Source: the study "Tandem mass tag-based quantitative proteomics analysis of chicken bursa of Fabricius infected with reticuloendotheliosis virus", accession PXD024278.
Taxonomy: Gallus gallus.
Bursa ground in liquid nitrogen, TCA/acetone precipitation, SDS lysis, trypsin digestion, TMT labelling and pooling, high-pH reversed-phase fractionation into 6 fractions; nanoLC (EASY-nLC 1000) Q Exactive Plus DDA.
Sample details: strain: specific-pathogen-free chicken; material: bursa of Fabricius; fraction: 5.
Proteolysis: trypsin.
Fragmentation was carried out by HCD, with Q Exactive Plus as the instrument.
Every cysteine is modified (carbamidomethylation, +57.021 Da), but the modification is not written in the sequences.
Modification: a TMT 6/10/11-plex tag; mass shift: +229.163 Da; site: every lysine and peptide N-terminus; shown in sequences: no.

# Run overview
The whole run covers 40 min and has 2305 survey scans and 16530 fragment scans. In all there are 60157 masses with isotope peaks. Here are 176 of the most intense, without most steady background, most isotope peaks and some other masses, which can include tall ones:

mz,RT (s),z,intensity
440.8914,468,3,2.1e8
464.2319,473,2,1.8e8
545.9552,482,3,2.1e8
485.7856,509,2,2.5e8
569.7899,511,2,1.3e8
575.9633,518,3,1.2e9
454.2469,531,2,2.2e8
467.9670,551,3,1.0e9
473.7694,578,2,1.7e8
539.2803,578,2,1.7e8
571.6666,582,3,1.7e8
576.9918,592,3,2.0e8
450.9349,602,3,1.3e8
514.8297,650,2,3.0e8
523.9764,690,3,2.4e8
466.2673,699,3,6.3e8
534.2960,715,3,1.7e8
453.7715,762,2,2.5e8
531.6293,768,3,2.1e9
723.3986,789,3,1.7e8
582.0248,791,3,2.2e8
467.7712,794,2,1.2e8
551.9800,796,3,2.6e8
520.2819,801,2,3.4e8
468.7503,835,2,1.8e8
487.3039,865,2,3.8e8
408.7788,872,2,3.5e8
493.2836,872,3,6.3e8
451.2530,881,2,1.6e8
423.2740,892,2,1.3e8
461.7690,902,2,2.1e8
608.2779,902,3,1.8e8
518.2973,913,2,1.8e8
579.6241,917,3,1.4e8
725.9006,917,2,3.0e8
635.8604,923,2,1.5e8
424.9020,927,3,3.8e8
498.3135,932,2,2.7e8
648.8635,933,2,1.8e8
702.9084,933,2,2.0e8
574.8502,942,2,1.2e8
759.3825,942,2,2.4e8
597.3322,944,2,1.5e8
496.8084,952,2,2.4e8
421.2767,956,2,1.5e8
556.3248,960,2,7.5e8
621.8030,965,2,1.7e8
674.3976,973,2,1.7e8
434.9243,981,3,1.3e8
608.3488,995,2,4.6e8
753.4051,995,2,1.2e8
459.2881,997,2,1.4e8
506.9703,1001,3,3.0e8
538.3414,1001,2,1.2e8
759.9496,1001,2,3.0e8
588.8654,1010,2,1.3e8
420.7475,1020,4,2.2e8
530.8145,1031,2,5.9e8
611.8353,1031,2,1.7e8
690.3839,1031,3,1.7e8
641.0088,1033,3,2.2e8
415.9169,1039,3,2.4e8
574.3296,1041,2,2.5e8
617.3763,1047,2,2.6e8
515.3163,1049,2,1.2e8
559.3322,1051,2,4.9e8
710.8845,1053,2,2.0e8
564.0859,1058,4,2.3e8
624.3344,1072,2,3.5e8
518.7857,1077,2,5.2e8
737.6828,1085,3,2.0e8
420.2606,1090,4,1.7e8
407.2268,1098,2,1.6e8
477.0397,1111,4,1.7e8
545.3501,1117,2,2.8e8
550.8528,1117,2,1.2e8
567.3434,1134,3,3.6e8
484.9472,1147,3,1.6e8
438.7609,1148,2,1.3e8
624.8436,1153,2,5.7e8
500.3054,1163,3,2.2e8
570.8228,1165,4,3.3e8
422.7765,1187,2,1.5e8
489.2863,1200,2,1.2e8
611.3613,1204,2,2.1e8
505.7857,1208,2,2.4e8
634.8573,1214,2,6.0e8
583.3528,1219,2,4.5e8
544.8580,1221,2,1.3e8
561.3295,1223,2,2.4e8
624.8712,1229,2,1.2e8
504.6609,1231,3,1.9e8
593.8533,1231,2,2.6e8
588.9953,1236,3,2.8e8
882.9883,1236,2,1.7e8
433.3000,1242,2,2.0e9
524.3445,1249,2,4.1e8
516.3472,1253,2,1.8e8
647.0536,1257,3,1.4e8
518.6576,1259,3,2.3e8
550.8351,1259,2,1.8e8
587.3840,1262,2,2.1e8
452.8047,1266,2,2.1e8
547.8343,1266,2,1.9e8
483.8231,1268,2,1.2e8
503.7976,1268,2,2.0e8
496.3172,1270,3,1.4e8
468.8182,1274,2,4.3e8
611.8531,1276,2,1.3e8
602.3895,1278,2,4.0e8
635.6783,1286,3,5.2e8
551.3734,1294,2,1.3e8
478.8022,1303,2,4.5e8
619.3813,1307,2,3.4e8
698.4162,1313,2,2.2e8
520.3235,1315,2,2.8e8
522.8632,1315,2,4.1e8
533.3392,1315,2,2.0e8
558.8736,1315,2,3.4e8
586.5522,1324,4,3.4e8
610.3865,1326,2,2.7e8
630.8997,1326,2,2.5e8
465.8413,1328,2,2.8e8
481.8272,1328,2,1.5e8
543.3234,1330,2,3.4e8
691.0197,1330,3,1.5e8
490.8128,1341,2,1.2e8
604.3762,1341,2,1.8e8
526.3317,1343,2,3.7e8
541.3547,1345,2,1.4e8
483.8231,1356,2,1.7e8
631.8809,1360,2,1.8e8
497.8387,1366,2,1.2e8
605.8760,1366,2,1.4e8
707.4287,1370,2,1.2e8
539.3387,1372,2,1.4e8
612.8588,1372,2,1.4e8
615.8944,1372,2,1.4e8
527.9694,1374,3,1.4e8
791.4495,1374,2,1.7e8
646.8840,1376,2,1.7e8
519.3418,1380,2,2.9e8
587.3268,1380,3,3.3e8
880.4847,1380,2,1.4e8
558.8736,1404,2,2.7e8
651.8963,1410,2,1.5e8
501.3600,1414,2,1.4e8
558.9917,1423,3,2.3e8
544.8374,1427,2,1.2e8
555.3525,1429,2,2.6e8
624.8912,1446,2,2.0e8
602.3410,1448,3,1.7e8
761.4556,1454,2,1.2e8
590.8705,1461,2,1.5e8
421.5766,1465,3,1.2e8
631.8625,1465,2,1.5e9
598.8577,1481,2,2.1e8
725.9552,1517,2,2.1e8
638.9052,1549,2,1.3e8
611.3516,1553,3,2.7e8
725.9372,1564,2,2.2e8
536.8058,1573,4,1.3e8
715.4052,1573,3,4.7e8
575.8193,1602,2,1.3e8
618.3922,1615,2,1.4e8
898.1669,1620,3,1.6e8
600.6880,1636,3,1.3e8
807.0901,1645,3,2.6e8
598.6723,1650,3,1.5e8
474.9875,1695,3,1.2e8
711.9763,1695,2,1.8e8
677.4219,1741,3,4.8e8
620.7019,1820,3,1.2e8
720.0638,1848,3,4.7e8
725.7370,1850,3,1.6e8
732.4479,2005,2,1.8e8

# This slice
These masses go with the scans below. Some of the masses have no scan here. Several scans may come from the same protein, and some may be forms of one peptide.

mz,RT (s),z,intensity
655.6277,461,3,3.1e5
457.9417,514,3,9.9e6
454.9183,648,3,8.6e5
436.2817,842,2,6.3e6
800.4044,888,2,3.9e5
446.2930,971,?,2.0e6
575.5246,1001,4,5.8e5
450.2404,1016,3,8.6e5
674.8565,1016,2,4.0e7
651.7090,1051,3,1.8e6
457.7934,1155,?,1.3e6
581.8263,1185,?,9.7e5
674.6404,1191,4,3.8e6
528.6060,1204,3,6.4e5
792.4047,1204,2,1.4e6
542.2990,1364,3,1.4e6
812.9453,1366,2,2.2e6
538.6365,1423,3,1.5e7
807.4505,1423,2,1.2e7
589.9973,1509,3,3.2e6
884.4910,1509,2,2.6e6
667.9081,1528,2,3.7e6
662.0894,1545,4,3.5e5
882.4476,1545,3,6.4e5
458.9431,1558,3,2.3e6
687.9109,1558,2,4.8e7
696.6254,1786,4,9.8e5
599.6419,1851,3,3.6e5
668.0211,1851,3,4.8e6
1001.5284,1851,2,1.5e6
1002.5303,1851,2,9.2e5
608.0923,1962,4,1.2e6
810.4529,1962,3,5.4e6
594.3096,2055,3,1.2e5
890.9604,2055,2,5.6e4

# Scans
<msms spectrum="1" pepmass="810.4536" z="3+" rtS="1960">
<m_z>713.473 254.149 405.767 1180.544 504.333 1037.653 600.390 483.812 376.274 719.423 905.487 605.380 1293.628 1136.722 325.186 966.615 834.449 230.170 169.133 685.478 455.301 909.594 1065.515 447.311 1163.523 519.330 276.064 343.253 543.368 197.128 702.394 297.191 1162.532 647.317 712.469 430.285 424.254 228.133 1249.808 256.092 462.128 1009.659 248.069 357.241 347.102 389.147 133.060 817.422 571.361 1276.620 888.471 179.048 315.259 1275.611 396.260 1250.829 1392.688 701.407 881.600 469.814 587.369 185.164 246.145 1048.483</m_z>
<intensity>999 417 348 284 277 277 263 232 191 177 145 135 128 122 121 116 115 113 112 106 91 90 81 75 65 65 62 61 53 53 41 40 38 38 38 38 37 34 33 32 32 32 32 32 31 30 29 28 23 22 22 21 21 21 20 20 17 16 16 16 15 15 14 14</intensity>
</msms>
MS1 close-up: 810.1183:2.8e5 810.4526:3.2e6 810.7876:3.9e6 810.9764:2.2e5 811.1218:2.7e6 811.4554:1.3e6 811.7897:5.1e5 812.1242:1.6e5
Candidate: ISLGLPVGAVIN[+0.9840]CADNTGAK - 99%
Annotation: 376.274 [y1 +K], 447.311 [y2 +A], 504.333 [y3 +G], 605.380 [y4 +T], 719.423 [y5 +N], 834.449 [y6 +D], 905.487 [y7 +A], 1065.515 [y8 +C], 1180.544 [y9 +N[+0.9840]], 1293.628 [y10 +I], 647.317 [y10(2+)], 1392.688 [y11 +V], 343.253 [b1 +I], 430.285 [b2 +S], 543.368 [b3 +L], 600.390 [b4 +G], 713.473 [b5 +L], 909.594 [b7 +PV], 966.615 [b8 +G], 1037.653 [b9 +A], 1136.722 [b10 +V], 1249.808 [b11 +I], 587.369 [y4-H2O], 701.407 [y5-H2O], 702.394 [y5-NH3], 817.422 [y6-NH3], 1048.483 [y8-NH3], 1162.532 [y9-H2O], 1163.523 [y9-NH3], 1275.611 [y10-H2O], 315.259 [a1], 685.478 [a5], 881.600 [a7], 1009.659 [a9], 169.133 [internal-PV-CO], 197.128 [internal-PV], 228.133 [internal-VGA], 248.069 [internal-N[+0.9840]C-CO], 254.149 [internal-PVG], 276.064 [internal-N[+0.9840]C], 325.186 [internal-PVGA], 347.102 [internal-N[+0.9840]CA], 389.147 [internal-IN[+0.9840]C], 424.254 [internal-PVGAV], 462.128 [internal-N[+0.9840]CAD], 230.170 [intact tag], 1276.620 [y10-H2O 13C]

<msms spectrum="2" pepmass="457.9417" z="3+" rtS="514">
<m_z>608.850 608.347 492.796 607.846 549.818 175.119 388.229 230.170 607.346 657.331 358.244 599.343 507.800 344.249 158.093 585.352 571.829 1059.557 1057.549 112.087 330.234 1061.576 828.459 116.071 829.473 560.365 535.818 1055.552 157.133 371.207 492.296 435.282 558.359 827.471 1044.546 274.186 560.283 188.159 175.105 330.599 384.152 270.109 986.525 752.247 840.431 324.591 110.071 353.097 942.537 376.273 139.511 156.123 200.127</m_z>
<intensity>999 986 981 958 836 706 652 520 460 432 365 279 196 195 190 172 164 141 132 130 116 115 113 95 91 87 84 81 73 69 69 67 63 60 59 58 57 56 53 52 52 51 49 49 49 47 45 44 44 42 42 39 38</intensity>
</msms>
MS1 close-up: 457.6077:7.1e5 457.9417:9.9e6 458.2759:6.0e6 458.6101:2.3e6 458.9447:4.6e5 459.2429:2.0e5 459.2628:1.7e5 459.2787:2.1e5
Candidate: QKPGDNVR - 99%
Annotation: 175.119 [y1 +R], 274.186 [y2 +V], 388.229 [y3 +N], 560.283 [y5 +GD], 657.331 [y6 +P], 507.800 [y7(2+) +K], 358.244 [b2(2+) +QK], 435.282 [b4(2+) +PG], 492.796 [b5(2+) +D], 549.818 [b6(2+) +N], 599.343 [b7(2+) +V], 158.093 [y1-NH3], 371.207 [y3-NH3], 330.234 [a1], 270.109 [internal-PGD], 384.152 [internal-PGDN], 112.087 [immonium R-NH3], 230.170 [intact tag]

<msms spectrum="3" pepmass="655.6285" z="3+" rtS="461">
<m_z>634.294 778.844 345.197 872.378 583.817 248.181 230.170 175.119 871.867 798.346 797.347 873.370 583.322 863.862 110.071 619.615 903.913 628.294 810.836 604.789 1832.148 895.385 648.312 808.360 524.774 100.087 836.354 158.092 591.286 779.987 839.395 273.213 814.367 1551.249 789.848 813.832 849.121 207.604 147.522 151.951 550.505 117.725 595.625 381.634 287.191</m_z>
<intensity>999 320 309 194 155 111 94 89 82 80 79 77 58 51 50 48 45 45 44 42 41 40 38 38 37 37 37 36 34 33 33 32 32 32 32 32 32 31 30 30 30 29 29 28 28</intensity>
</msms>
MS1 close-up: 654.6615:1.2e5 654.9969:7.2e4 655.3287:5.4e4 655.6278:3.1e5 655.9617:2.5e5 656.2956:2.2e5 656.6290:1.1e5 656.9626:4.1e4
Candidate: N[+0.9840]GCKECSCTSM[+15.9949]R - 99%
Annotation: 175.119 [y1 +R], 810.836 [y11(2+)], 345.197 [b1 +N[+0.9840]], 524.774 [b5(2+)], 604.789 [b6(2+) +C], 648.312 [b7(2+) +S], 778.844 [b9(2+) +CT], 158.092 [y1-NH3], 813.832 [b10-NH3(2+)], 634.294 [prec-CH4SO(3+)], 230.170 [intact tag]

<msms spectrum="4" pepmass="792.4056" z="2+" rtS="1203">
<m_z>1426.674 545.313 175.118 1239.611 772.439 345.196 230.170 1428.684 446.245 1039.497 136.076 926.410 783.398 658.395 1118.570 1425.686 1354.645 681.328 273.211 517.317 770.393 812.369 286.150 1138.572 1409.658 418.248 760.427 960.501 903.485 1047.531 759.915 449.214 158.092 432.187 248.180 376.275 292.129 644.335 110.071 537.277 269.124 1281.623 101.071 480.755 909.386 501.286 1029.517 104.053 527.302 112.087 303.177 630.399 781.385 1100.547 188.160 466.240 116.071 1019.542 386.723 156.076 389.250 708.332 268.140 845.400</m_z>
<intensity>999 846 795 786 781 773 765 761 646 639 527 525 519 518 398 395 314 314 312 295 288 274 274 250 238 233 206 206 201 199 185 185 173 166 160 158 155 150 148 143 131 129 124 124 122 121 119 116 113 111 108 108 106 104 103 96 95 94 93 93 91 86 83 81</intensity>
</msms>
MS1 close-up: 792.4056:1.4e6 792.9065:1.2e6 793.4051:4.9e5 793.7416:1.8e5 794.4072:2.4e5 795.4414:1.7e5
Candidate: DTVLNMGSAYQR - 99%
Annotation: 175.118 [y1 +R], 303.177 [y2 +Q], 466.240 [y3 +Y], 537.277 [y4 +A], 681.328 [y6 +GS], 812.369 [y7 +M], 926.410 [y8 +N], 1039.497 [y9 +L], 1138.572 [y10 +V], 1239.611 [y11 +T], 345.196 [b1 +D], 446.245 [b2 +T], 545.313 [b3 +V], 658.395 [b4 +L], 772.439 [b5 +N], 903.485 [b6 +M], 960.501 [b7 +G], 1047.531 [b8 +S], 1118.570 [b9 +A], 1281.623 [b10 +Y], 158.092 [y1-NH3], 286.150 [y2-NH3], 449.214 [y3-NH3], 909.386 [y8-NH3], 527.302 [b3-H2O], 1029.517 [b8-H2O], 418.248 [a2], 517.317 [a3], 630.399 [a4], 1019.542 [a8], 783.398 [prec-H2O(2+)], 292.129 [internal-YQ], 101.071 [immonium Q], 104.053 [immonium M], 112.087 [immonium R-NH3], 136.076 [immonium Y], 230.170 [intact tag]

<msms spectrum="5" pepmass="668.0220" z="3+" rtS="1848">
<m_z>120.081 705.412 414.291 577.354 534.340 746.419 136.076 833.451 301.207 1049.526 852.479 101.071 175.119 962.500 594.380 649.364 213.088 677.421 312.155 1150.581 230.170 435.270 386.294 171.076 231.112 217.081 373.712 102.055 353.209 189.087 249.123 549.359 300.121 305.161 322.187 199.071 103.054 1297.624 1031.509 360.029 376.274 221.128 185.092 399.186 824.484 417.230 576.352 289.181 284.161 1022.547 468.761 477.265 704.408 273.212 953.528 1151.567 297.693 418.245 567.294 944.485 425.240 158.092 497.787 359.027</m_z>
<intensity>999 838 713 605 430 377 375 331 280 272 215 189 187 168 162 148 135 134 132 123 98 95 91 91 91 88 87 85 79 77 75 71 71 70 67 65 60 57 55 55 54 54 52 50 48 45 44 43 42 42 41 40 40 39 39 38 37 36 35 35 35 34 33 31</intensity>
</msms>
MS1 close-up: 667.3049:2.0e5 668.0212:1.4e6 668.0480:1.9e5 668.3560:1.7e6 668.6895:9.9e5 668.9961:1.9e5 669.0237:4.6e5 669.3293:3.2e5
Candidate: AIYQFTSESPDVIFR - 99%
Annotation: 175.119 [y1 +R], 322.187 [y2 +F], 435.270 [y3 +I], 534.340 [y4 +V], 649.364 [y5 +D], 746.419 [y6 +P], 373.712 [y6(2+)], 833.451 [y7 +S], 417.230 [y7(2+)], 962.500 [y8 +E], 1049.526 [y9 +S], 1150.581 [y10 +T], 301.207 [b1 +A], 414.291 [b2 +I], 577.354 [b3 +Y], 705.412 [b4 +Q], 852.479 [b5 +F], 953.528 [b6 +T], 158.092 [y1-NH3], 305.161 [y2-NH3], 418.245 [y3-NH3], 944.485 [y8-H2O], 1031.509 [y9-H2O], 1022.547 [b7-H2O], 273.212 [a1], 386.294 [a2], 549.359 [a3], 677.421 [a4], 824.484 [a5], 171.076 [internal-TS-H2O], 185.092 [internal-SP], 189.087 [internal-TS], 199.071 [internal-SE-H2O], 213.088 [internal-PD], 217.081 [internal-SE], 221.128 [internal-FT-CO], 231.112 [internal-FT-H2O], 249.123 [internal-FT], 300.121 [internal-SPD], 312.155 [internal-PDV], 399.186 [internal-SPDV], 425.240 [internal-PDVI], 101.071 [immonium Q], 102.055 [immonium E], 120.081 [immonium F], 136.076 [immonium Y], 230.170 [intact tag]

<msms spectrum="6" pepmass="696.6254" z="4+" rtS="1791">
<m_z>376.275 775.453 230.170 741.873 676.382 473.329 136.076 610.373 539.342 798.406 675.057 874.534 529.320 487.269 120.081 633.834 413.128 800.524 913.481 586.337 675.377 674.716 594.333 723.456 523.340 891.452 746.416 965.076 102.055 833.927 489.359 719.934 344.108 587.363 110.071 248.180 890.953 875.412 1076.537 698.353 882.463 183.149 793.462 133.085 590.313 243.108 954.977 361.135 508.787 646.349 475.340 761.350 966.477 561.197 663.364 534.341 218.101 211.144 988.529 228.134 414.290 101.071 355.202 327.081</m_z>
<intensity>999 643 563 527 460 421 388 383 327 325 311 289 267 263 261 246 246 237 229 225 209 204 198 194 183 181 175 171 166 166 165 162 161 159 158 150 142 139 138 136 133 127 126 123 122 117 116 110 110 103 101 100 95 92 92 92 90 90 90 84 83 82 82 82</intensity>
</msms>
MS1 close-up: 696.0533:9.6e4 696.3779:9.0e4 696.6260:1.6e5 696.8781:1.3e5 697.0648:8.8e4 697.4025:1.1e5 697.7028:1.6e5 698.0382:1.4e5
Candidate: AIDFVVQNALSESYGGRPDASK selected as M+1 - 99%
Annotation: 376.275 [y1 +K], 534.341 [y3 +AS], 746.416 [y5 +PD], 508.787 [y8(2+) +GGR], 590.313 [y9(2+) +Y], 633.834 [y10(2+) +S], 698.353 [y11(2+) +E], 741.873 [y12(2+) +S], 798.406 [y13(2+) +L], 833.927 [y14(2+) +A], 890.953 [y15(2+) +N], 954.977 [y16(2+) +Q], 414.290 [b2 +AI], 529.320 [b3 +D], 676.382 [b4 +F], 775.453 [b5 +V], 874.534 [b6 +V], 228.134 [internal-VQ], 243.108 [internal-QN], 101.071 [immonium Q], 102.055 [immonium E], 120.081 [immonium F], 136.076 [immonium Y], 230.170 [intact tag], 891.452 [y15(2+) 13C]

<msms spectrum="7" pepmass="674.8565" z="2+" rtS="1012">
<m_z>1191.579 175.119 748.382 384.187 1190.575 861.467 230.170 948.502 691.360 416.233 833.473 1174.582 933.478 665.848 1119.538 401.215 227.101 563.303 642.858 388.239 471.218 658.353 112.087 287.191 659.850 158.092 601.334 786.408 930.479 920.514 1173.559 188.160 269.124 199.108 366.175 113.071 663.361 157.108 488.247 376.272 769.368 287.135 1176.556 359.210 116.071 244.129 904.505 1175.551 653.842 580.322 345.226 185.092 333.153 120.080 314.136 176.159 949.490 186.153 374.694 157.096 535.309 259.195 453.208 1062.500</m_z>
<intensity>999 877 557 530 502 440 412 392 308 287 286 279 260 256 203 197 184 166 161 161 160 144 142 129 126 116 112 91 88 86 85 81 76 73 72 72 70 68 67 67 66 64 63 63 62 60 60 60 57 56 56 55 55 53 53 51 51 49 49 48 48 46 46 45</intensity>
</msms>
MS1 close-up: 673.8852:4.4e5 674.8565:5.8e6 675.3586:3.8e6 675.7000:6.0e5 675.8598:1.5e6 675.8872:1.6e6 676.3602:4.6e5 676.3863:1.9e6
Candidate: GEFQGISPER - 99%
Annotation: 175.119 [y1 +R], 401.215 [y3 +PE], 488.247 [y4 +S], 601.334 [y5 +I], 658.353 [y6 +G], 786.408 [y7 +Q], 933.478 [y8 +F], 287.191 [b1 +G], 416.233 [b2 +E], 563.303 [b3 +F], 691.360 [b4 +Q], 748.382 [b5 +G], 861.467 [b6 +I], 948.502 [b7 +S], 1174.582 [b9 +PE], 157.108 [y1-H2O], 158.092 [y1-NH3], 287.135 [y2-NH3], 384.187 [y3-NH3], 471.218 [y4-NH3], 930.479 [b7-H2O], 259.195 [a1], 388.239 [a2], 535.309 [a3], 663.361 [a4], 833.473 [a6], 665.848 [prec-H2O(2+)], 157.096 [internal-SP-CO], 185.092 [internal-SP], 199.108 [internal-PE-CO], 227.101 [internal-PE], 314.136 [internal-SPE], 333.153 [internal-FQG], 112.087 [immonium R-NH3], 120.080 [immonium F], 230.170 [intact tag]

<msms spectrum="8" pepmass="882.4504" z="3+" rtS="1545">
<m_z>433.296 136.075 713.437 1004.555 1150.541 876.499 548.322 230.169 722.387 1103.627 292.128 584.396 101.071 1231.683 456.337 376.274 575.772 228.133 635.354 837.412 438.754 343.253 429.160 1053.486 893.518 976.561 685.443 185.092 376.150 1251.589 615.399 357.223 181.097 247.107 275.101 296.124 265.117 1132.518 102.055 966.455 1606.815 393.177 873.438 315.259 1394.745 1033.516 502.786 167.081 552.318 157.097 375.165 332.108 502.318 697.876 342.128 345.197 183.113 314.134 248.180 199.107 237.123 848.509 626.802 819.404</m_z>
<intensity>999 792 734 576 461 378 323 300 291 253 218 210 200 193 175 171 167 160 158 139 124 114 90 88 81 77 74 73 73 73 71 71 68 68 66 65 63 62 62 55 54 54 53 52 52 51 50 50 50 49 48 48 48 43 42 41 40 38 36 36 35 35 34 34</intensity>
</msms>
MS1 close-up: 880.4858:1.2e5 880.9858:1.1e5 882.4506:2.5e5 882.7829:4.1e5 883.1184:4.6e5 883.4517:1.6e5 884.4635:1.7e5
Candidate: ILQEYQVQYTPSEDSSN[+0.9840]GK - 99%
Annotation: 376.274 [y1 +K], 433.296 [y2 +G], 548.322 [y3 +N[+0.9840]], 635.354 [y4 +S], 722.387 [y5 +S], 837.412 [y6 +D], 966.455 [y7 +E], 1053.486 [y8 +S], 1150.541 [y9 +P], 575.772 [y9(2+)], 1251.589 [y10 +T], 343.253 [b1 +I], 456.337 [b2 +L], 584.396 [b3 +Q], 713.437 [b4 +E], 876.499 [b5 +Y], 1004.555 [b6 +Q], 1103.627 [b7 +V], 1231.683 [b8 +Q], 1394.745 [b9 +Y], 819.404 [y6-H2O], 1132.518 [y9-H2O], 315.259 [a1], 685.443 [a4], 848.509 [a5], 976.561 [a6], 157.097 [internal-PS-CO], 167.081 [internal-PS-H2O], 181.097 [internal-TP-H2O], 185.092 [internal-PS], 199.107 [internal-TP], 228.133 [internal-QV], 237.123 [internal-YT-CO], 247.107 [internal-YT-H2O], 265.117 [internal-YT], 292.128 [internal-YQ], 296.124 [internal-PSE-H2O], 314.134 [internal-PSE], 332.108 [internal-SED], 375.165 [internal-QYT-H2O], 393.177 [internal-QYT], 429.160 [internal-PSED], 101.071 [immonium Q], 102.055 [immonium E], 136.075 [immonium Y], 230.169 [intact tag]

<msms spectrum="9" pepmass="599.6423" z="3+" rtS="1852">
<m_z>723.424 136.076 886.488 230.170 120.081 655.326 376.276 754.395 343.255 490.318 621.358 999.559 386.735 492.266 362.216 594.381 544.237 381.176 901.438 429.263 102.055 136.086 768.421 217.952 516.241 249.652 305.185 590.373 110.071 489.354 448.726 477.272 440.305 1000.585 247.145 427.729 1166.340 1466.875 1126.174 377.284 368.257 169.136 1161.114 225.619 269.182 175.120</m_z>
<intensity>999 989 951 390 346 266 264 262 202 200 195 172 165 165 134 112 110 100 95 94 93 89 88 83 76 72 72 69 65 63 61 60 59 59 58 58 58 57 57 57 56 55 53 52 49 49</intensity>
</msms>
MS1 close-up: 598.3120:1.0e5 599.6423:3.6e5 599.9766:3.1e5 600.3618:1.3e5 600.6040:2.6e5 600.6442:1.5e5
Candidate: FDYVM[+15.9949]QFMNK - 99%
Annotation: 376.276 [y1 +K], 490.318 [y2 +N], 621.358 [y3 +M], 768.421 [y4 +F], 492.266 [b2 +FD], 655.326 [b3 +Y], 754.395 [b4 +V], 901.438 [b5 +M[+15.9949]], 120.081 [immonium F], 136.076 [immonium Y], 230.170 [intact tag]

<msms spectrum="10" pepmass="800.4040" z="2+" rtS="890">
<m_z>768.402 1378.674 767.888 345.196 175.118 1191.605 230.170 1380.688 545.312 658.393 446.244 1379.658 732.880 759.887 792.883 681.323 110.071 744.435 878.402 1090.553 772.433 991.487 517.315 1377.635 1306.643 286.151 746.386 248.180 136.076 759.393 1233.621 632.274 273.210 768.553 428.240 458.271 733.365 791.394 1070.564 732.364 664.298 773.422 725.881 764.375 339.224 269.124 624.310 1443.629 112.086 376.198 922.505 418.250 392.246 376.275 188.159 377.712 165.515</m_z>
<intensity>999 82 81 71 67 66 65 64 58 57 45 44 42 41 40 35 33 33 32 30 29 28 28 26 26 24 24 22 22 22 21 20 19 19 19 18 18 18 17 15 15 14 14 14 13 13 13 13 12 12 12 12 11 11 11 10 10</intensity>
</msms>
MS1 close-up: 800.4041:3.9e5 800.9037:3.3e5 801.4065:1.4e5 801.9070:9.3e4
Against scan 4, this peptide measures about 16.00 Da heavier. The peaks in common include scan 4's b1, b2, b3, b4, b5, y1 and y6.
Candidate: DTVLNM[+15.9949]GSAYQR - 99%
Annotation: 175.118 [y1 +R], 624.310 [y5], 681.323 [y6 +G], 345.196 [b1 +D], 446.244 [b2 +T], 545.312 [b3 +V], 658.393 [b4 +L], 772.433 [b5 +N], 286.151 [y2-NH3], 664.298 [y6-NH3], 991.487 [y9-CH4SO], 1090.553 [y10-CH4SO], 1191.605 [y11-CH4SO], 1070.564 [b9-CH4SO], 1233.621 [b10-CH4SO], 418.250 [a2], 517.315 [a3], 768.402 [prec-CH4SO(2+)], 791.394 [prec-H2O(2+)], 112.086 [immonium R-NH3], 136.076 [immonium Y], 230.170 [intact tag]

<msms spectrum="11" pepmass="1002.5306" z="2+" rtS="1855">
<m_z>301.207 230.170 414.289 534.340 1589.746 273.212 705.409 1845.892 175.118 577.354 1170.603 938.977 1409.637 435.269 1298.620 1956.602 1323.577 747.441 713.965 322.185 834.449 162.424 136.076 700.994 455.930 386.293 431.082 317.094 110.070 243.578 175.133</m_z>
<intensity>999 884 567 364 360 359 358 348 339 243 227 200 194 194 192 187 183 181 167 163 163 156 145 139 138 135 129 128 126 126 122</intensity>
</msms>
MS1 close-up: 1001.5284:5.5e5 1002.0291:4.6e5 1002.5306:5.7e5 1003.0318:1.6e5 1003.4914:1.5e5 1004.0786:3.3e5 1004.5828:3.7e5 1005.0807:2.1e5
Candidate: AIYQFTSESPDVIFR selected as M+2 - 99%
Annotation: 175.118 [y1 +R], 322.185 [y2 +F], 435.269 [y3 +I], 534.340 [y4 +V], 301.207 [b1 +A], 414.289 [b2 +I], 577.354 [b3 +Y], 705.409 [b4 +Q], 273.212 [a1], 386.293 [a2], 136.076 [immonium Y], 230.170 [intact tag]

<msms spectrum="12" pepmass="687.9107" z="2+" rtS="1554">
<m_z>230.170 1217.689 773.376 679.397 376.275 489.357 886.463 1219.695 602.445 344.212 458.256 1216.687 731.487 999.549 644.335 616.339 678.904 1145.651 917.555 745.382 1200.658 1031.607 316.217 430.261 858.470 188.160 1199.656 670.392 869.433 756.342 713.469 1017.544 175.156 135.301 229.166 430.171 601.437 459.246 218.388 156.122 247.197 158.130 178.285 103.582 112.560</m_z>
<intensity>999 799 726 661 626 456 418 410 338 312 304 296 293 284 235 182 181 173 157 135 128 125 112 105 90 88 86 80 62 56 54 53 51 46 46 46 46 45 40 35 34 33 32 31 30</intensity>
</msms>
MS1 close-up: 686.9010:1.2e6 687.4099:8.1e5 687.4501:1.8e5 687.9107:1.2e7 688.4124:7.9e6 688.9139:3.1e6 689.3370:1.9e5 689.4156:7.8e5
Candidate: NNWEILK - 99%
Annotation: 376.275 [y1 +K], 489.357 [y2 +L], 602.445 [y3 +I], 731.487 [y4 +E], 1031.607 [y6 +NW], 344.212 [b1 +N], 458.256 [b2 +N], 644.335 [b3 +W], 773.376 [b4 +E], 886.463 [b5 +I], 999.549 [b6 +L], 713.469 [y4-H2O], 869.433 [b5-NH3], 316.217 [a1], 430.261 [a2], 616.339 [a3], 745.382 [a4], 858.470 [a5], 678.904 [prec-H2O(2+)], 679.397 [prec-NH3(2+)], 430.171 [internal-NWE], 230.170 [intact tag]

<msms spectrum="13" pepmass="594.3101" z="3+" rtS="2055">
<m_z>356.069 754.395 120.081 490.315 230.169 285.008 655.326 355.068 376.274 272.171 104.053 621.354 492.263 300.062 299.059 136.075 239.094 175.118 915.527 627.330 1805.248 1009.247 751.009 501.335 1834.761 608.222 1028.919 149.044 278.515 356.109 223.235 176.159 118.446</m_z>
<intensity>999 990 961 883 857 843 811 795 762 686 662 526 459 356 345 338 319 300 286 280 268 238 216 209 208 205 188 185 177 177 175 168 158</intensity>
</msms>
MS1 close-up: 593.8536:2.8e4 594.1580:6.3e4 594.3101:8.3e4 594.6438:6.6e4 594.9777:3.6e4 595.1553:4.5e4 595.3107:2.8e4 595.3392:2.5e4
Against scan 9, this peptide measures about 16.00 Da lighter. Shared peaks include that scan's b2, b3, b4, y1, y2 and y3.
Candidate: FDYVMQFMNK - 99%
Annotation: 376.274 [y1 +K], 490.315 [y2 +N], 621.354 [y3 +M], 492.263 [b2 +FD], 655.326 [b3 +Y], 754.395 [b4 +V], 627.330 [a3], 104.053 [immonium M], 120.081 [immonium F], 136.075 [immonium Y], 230.169 [intact tag]

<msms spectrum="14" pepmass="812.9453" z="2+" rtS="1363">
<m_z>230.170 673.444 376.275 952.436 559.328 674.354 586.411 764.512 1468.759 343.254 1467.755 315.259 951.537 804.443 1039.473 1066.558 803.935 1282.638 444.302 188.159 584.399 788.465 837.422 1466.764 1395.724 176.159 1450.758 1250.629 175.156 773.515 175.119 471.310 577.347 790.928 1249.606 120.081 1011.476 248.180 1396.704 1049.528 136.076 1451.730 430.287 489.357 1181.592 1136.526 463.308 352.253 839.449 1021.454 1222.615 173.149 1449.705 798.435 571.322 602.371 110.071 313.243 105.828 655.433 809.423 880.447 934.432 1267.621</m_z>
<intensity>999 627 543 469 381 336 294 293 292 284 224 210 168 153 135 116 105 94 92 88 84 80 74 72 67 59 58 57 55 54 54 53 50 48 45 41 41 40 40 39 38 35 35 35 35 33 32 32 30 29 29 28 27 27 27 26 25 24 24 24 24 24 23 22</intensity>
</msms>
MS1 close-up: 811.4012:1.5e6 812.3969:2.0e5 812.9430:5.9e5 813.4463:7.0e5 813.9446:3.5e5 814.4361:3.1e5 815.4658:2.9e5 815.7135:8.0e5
Candidate: LTDDYDSPIK - 99%
Annotation: 376.275 [y1 +K], 489.357 [y2 +I], 586.411 [y3 +P], 673.444 [y4 +S], 788.465 [y5 +D], 951.537 [y6 +Y], 1066.558 [y7 +D], 1181.592 [y8 +D], 1282.638 [y9 +T], 343.254 [b1 +L], 444.302 [b2 +T], 559.328 [b3 +D], 674.354 [b4 +D], 837.422 [b5 +Y], 952.436 [b6 +D], 1039.473 [b7 +S], 1136.526 [b8 +P], 1249.606 [b9 +I], 655.433 [y4-H2O], 1049.528 [y7-NH3], 934.432 [b6-H2O], 1021.454 [b7-H2O], 315.259 [a1], 809.423 [a5], 1011.476 [a7], 803.935 [prec-H2O(2+)], 136.076 [immonium Y], 230.170 [intact tag], 804.443 [prec-H2O(2+) 13C]

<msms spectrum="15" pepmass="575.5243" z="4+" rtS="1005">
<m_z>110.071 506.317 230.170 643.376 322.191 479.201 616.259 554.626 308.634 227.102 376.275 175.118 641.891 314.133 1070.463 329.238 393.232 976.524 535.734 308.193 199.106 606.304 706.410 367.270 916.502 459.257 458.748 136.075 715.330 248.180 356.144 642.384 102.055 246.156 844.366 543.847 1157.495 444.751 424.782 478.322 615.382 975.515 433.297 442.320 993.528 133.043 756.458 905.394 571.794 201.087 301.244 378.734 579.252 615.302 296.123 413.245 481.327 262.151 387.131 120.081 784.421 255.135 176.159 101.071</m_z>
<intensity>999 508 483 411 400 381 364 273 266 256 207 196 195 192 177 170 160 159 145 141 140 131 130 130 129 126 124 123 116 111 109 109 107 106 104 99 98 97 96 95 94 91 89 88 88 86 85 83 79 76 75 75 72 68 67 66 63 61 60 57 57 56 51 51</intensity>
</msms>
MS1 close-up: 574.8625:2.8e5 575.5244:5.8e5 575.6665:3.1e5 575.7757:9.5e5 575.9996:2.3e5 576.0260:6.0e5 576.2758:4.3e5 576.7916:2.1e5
Candidate: YLHLCPESPEEVHGCSR - 99%
Annotation: 175.118 [y1 +R], 262.151 [y2 +S], 479.201 [y4 +GC], 616.259 [y5 +H], 308.634 [y5(2+)], 715.330 [y6 +V], 844.366 [y7 +E], 1070.463 [y9 +PE], 535.734 [y9(2+)], 1157.495 [y10 +S], 579.252 [y10(2+)], 393.232 [b1 +Y], 506.317 [b2 +L], 643.376 [b3 +H], 322.191 [b3(2+)], 756.458 [b4 +L], 378.734 [b4(2+)], 458.748 [b5(2+) +C], 571.794 [b7(2+) +PE], 606.304 [b8-H2O(2+)], 478.322 [a2], 615.382 [a3], 199.106 [internal-PE-CO], 227.102 [internal-PE], 296.123 [internal-PES-H2O], 314.133 [internal-PES], 356.144 [internal-PEE], 387.131 [internal-CPE], 102.055 [immonium E], 110.071 [immonium H], 133.043 [immonium C(cam)], 136.075 [immonium Y], 230.170 [intact tag]

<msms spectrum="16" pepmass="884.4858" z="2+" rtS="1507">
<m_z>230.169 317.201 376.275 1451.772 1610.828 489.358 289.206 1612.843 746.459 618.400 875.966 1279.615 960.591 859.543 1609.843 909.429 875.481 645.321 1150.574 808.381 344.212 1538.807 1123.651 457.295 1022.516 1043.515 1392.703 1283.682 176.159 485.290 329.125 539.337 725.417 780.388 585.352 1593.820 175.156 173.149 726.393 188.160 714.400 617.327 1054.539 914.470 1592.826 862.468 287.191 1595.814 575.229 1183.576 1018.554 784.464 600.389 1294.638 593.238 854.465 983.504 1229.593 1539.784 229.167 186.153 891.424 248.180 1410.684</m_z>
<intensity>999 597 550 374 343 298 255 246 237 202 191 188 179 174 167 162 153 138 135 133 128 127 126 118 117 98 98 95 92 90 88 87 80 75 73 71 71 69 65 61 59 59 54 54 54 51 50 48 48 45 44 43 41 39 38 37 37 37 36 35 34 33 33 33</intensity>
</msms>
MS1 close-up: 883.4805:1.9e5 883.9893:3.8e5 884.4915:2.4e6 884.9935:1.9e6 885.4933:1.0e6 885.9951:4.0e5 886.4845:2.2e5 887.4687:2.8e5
Candidate: SPACYTLQELK - 99%
Annotation: 376.275 [y1 +K], 489.358 [y2 +L], 618.400 [y3 +E], 746.459 [y4 +Q], 859.543 [y5 +L], 960.591 [y6 +T], 1123.651 [y7 +Y], 1283.682 [y8 +C], 1451.772 [y10 +PA], 726.393 [y10(2+)], 317.201 [b1 +S], 485.290 [b3 +PA], 645.321 [b4 +C], 808.381 [b5 +Y], 909.429 [b6 +T], 1022.516 [b7 +L], 1150.574 [b8 +Q], 1279.615 [b9 +E], 1392.703 [b10 +L], 600.389 [y3-H2O], 891.424 [b6-H2O], 289.206 [a1], 457.295 [a3], 617.327 [a4], 780.388 [a5], 875.481 [prec-H2O(2+)], 875.966 [prec-NH3(2+)], 329.125 [internal-PAC], 593.238 [internal-PACYT], 230.169 [intact tag]

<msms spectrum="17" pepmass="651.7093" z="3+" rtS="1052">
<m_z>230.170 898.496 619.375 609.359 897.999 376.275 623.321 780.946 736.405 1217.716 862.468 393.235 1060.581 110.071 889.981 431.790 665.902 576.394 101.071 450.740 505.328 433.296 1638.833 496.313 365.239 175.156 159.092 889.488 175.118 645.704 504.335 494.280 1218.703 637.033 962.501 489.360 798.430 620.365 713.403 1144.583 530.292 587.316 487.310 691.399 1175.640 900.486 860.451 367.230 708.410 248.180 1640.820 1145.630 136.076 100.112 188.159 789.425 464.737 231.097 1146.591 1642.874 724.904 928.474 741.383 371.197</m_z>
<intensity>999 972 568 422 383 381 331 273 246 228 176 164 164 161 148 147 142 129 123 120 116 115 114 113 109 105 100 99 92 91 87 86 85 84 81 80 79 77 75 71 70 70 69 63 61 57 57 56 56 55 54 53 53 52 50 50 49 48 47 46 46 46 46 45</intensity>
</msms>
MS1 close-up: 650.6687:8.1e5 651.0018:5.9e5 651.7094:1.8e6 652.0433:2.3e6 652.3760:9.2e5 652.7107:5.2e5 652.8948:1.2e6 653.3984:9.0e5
Candidate: YTELPEEKEK - 99%
Annotation: 376.275 [y1 +K], 431.790 [y3(2+) +KE], 496.313 [y4(2+) +E], 1217.716 [y6 +PE], 609.359 [y6(2+)], 665.902 [y7(2+) +L], 780.946 [y9(2+) +TE], 393.235 [b1 +Y], 494.280 [b2 +T], 623.321 [b3 +E], 736.405 [b4 +L], 962.501 [b6 +PE], 724.904 [b8(2+) +EK], 789.425 [b9(2+) +E], 487.310 [y2-H2O], 365.239 [a1], 708.410 [a4], 645.704 [prec-H2O(3+)], 713.403 [internal-PEEK], 136.076 [immonium Y], 230.170 [intact tag]

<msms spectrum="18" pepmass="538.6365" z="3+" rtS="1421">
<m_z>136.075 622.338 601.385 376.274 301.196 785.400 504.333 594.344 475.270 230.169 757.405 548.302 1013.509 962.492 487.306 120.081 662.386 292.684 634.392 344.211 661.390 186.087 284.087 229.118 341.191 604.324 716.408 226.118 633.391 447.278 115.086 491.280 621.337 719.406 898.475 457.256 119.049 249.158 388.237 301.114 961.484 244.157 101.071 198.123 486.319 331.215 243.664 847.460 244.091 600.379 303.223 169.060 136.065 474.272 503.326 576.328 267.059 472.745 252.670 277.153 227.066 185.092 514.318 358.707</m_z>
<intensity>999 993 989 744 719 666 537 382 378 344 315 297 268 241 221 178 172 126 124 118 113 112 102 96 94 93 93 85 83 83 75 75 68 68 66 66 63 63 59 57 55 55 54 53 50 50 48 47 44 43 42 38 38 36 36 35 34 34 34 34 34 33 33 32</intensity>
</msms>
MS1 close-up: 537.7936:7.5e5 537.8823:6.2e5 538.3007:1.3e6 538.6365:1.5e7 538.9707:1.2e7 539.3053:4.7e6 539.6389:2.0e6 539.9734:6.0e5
Candidate: TGSFYLDPQK - 99%
Annotation: 376.274 [y1 +K], 504.333 [y2 +Q], 252.670 [y2(2+)], 601.385 [y3 +P], 301.196 [y3(2+)], 716.408 [y4 +D], 358.707 [y4(2+)], 331.215 [b1 +T], 388.237 [b2 +G], 475.270 [b3 +S], 622.338 [b4 +F], 785.400 [b5 +Y], 1013.509 [b7 +LD], 486.319 [y2-H2O], 487.306 [y2-NH3], 244.157 [y2-NH3(2+)], 292.684 [y3-NH3(2+)], 457.256 [b3-H2O], 604.324 [b4-H2O], 303.223 [a1], 447.278 [a3], 594.344 [a4], 757.405 [a5], 198.123 [internal-PQ-CO], 226.118 [internal-PQ], 229.118 [internal-LD], 249.158 [internal-YL-CO], 277.153 [internal-YL], 101.071 [immonium Q], 120.081 [immonium F], 136.075 [immonium Y], 230.169 [intact tag]

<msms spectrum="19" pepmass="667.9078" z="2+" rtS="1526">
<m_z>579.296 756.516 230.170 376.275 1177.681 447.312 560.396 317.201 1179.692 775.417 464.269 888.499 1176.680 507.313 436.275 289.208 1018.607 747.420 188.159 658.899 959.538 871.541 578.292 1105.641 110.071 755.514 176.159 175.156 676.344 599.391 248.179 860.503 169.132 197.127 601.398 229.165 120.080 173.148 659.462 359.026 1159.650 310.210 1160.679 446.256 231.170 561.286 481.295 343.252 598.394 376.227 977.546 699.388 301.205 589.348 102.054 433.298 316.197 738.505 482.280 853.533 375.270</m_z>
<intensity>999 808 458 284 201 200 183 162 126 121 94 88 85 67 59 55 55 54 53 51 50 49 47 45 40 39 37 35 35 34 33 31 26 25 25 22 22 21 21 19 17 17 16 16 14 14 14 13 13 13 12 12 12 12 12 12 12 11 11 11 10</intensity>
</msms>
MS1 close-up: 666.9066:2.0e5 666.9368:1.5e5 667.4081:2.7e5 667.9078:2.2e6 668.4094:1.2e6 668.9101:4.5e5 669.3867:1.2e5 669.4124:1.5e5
Candidate: SFDPVLAK - 99%
Annotation: 376.275 [y1 +K], 447.312 [y2 +A], 560.396 [y3 +L], 659.462 [y4 +V], 756.516 [y5 +P], 871.541 [y6 +D], 436.275 [y6(2+)], 1018.607 [y7 +F], 317.201 [b1 +S], 464.269 [b2 +F], 579.296 [b3 +D], 676.344 [b4 +P], 775.417 [b5 +V], 888.499 [b6 +L], 959.538 [b7 +A], 853.533 [y6-H2O], 446.256 [b2-H2O], 561.286 [b3-H2O], 289.208 [a1], 747.420 [a5], 860.503 [a6], 658.899 [prec-H2O(2+)], 169.132 [internal-PV-CO], 197.127 [internal-PV], 310.210 [internal-PVL], 120.080 [immonium F], 230.170 [intact tag]

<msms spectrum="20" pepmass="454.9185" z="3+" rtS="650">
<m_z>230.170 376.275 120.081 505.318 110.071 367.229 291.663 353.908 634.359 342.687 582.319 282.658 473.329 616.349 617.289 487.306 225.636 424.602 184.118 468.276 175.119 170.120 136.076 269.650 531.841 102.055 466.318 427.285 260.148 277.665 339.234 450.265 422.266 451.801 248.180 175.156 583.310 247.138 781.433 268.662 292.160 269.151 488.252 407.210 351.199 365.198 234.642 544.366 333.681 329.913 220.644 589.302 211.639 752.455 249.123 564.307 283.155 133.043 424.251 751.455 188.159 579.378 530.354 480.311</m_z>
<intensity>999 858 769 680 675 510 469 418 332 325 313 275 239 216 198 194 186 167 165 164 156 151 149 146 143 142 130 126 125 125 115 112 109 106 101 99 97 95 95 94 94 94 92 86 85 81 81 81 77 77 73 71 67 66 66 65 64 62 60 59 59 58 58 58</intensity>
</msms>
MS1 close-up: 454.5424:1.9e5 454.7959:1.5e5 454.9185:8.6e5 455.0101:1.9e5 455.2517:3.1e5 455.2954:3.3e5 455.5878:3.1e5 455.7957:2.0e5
Candidate: HTNFEEK - 99%
Annotation: 376.275 [y1 +K], 505.318 [y2 +E], 634.359 [y3 +E], 781.433 [y4 +F], 367.229 [b1 +H], 184.118 [b1(2+)], 468.276 [b2 +T], 234.642 [b2(2+)], 582.319 [b3 +N], 291.663 [b3(2+)], 365.198 [b4(2+) +F], 487.306 [y2-H2O], 616.349 [y3-H2O], 450.265 [b2-H2O], 225.636 [b2-H2O(2+)], 564.307 [b3-H2O], 282.658 [b3-H2O(2+)], 339.234 [a1], 102.055 [immonium E], 110.071 [immonium H], 120.081 [immonium F], 230.170 [intact tag]

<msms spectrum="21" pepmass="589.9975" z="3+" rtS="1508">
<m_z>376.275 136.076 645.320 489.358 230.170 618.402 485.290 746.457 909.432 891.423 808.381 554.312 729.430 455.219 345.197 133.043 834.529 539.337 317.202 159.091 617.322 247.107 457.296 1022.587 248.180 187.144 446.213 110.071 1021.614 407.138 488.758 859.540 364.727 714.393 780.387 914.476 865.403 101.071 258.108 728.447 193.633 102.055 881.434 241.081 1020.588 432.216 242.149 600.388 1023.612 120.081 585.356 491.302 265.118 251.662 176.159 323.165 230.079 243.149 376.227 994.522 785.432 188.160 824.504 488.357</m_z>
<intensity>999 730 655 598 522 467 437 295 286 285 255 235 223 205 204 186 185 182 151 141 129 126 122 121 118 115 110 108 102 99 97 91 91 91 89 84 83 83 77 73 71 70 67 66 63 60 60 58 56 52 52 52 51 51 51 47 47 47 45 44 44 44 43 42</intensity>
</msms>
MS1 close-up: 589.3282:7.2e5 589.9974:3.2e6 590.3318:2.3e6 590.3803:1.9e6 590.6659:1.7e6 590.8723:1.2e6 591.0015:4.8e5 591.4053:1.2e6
The same neutral mass as scan 16, at another charge and at about the same time. Recurring here: scan 16's b4, b5, b6, y1, y2, y3, y4 and y5.
Candidate: SPACYTLQELK - 99%
Annotation: 376.275 [y1 +K], 489.358 [y2 +L], 618.402 [y3 +E], 746.457 [y4 +Q], 859.540 [y5 +L], 317.202 [b1 +S], 485.290 [b3 +PA], 645.320 [b4 +C], 808.381 [b5 +Y], 909.432 [b6 +T], 600.388 [y3-H2O], 728.447 [y4-H2O], 729.430 [y4-NH3], 364.727 [y4-H2O(2+)], 891.423 [b6-H2O], 457.296 [a3], 617.322 [a4], 780.387 [a5], 881.434 [a6], 242.149 [internal-LQ], 247.107 [internal-YT-H2O], 258.108 [internal-QE], 265.118 [internal-YT], 101.071 [immonium Q], 102.055 [immonium E], 133.043 [immonium C(cam)], 136.076 [immonium Y], 230.170 [intact tag]
Looks chimeric with: NLQEAEEWYK (3+), giving 539.337 [y2], 585.356 [b3], 714.393 [b4], 785.432 [b5], 914.476 [b6]

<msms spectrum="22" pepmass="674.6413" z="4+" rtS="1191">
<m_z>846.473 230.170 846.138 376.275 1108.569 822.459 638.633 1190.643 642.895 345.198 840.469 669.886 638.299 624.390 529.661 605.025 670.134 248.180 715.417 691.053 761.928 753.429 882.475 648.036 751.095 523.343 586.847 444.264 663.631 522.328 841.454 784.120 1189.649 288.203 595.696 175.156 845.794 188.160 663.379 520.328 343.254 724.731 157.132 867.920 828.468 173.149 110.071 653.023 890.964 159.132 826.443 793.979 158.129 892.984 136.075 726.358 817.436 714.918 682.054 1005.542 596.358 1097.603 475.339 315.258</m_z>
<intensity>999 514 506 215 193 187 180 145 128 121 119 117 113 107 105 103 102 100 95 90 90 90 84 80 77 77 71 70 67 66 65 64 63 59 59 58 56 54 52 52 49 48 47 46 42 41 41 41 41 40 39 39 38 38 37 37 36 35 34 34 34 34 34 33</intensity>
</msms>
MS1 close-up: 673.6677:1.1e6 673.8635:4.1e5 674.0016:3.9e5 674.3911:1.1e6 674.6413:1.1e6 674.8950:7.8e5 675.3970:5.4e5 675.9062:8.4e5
Candidate: DVLKEEGKPEEETFK selected as M+1 - 99%
Annotation: 376.275 [y1 +K], 523.343 [y2 +F], 624.390 [y3 +T], 753.429 [y4 +E], 882.475 [y5 +E], 1108.569 [y7 +PE], 761.928 [y9(2+) +GK], 826.443 [y10(2+) +E], 890.964 [y11(2+) +E], 751.095 [y13(3+) +LK], 784.120 [y14(3+) +V], 345.198 [b1 +D], 444.264 [b2 +V], 522.328 [b5(2+) +LKE], 586.847 [b6(2+) +E], 793.979 [b8(2+) +GK], 529.661 [b8(3+)], 605.025 [b10(3+) +PE], 648.036 [b11(3+) +E], 691.053 [b12(3+) +E], 724.731 [b13(3+) +T], 817.436 [y10-H2O(2+)], 669.886 [prec-H2O(4+)], 670.134 [prec-NH3(4+)], 230.170 [intact tag]

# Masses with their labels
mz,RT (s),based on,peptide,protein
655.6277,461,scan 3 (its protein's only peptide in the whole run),N[+0.9840]GCKECSCTSM[+15.9949]R,VWF (rests on one peptide)
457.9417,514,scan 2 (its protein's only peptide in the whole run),QKPGDNVR,OXCT1 (rests on one peptide)
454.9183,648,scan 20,HTNFEEK,CDH17
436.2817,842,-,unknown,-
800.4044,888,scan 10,DTVLNM[+15.9949]GSAYQR,COQ3
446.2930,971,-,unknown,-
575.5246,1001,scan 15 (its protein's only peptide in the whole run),YLHLCPESPEEVHGCSR,CD5 (rests on one peptide)
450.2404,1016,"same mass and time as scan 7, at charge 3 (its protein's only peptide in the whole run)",GEFQGISPER,DAD1 (rests on one peptide)
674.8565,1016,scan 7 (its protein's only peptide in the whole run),GEFQGISPER,DAD1 (rests on one peptide)
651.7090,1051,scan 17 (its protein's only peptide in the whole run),YTELPEEKEK,ARHGEF12 (rests on one peptide)
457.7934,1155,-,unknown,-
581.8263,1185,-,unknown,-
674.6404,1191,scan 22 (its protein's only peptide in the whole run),DVLKEEGKPEEETFK selected as M+1,RSF1 (rests on one peptide)
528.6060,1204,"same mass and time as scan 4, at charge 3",DTVLNMGSAYQR,COQ3
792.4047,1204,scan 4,DTVLNMGSAYQR,COQ3
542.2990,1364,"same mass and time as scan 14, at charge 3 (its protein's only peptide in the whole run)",LTDDYDSPIK,RSF1 (rests on one peptide)
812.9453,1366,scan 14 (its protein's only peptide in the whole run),LTDDYDSPIK,RSF1 (rests on one peptide)
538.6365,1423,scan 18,TGSFYLDPQK,CDH17
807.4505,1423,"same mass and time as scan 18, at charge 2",TGSFYLDPQK,CDH17
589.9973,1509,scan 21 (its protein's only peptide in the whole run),SPACYTLQELK,Ran GTPase-activating protein 1 (Q5ZJD2) (rests on one peptide)
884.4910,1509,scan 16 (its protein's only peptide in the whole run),SPACYTLQELK,Ran GTPase-activating protein 1 (Q5ZJD2) (rests on one peptide)
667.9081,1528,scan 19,SFDPVLAK,COQ3
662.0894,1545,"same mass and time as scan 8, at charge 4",ILQEYQVQYTPSEDSSN[+0.9840]GK,GLS2
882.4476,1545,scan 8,ILQEYQVQYTPSEDSSN[+0.9840]GK,GLS2
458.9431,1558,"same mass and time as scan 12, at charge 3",NNWEILK,CDH17
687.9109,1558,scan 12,NNWEILK,CDH17
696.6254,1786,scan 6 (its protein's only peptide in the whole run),AIDFVVQNALSESYGGRPDASK selected as M+1,VWF (rests on one peptide)
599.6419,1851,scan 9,FDYVM[+15.9949]QFMNK,GLS2
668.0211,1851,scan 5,AIYQFTSESPDVIFR,CDH17
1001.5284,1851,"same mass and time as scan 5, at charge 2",AIYQFTSESPDVIFR,CDH17
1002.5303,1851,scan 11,AIYQFTSESPDVIFR selected as M+2,CDH17
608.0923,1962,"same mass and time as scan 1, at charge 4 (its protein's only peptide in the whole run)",ISLGLPVGAVIN[+0.9840]CADNTGAK,RPL23 (rests on one peptide)
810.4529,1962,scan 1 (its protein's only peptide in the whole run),ISLGLPVGAVIN[+0.9840]CADNTGAK,RPL23 (rests on one peptide)
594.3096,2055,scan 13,FDYVMQFMNK,GLS2
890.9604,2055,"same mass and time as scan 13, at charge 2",FDYVMQFMNK,GLS2

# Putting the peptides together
- Scans 3 and 6: 2 peptides of von Willebrand factor (VWF, F5XVB5). These scans cover residues 1757-1778 and 2432-2443 of its 2800 residues.
- Scans 4, 10 and 19: 2 peptides of Ubiquinone biosynthesis O-methyltransferase, mitochondrial (COQ3, A0A8V0XNX8). These scans cover residues 116-127 and 175-182 of its 347 residues.
- Scans 5, 11, 12, 18 and 20: 4 peptides of Cadherin-17 (CDH17, A0A8V0YEJ3). These scans cover residues 45-59, 193-202, 712-718 and 730-736 of its 835 residues.
- Scans 8, 9 and 13: 2 peptides of glutaminase (GLS2, A0A8V0YM08). These scans cover residues 358-367 and 641-659 of its 672 residues.
- Scans 14 and 22: 2 peptides of Remodeling and spacing factor 1 (RSF1, A0A8V0XDX9). These scans cover residues 401-410 and 422-436 of its 1424 residues.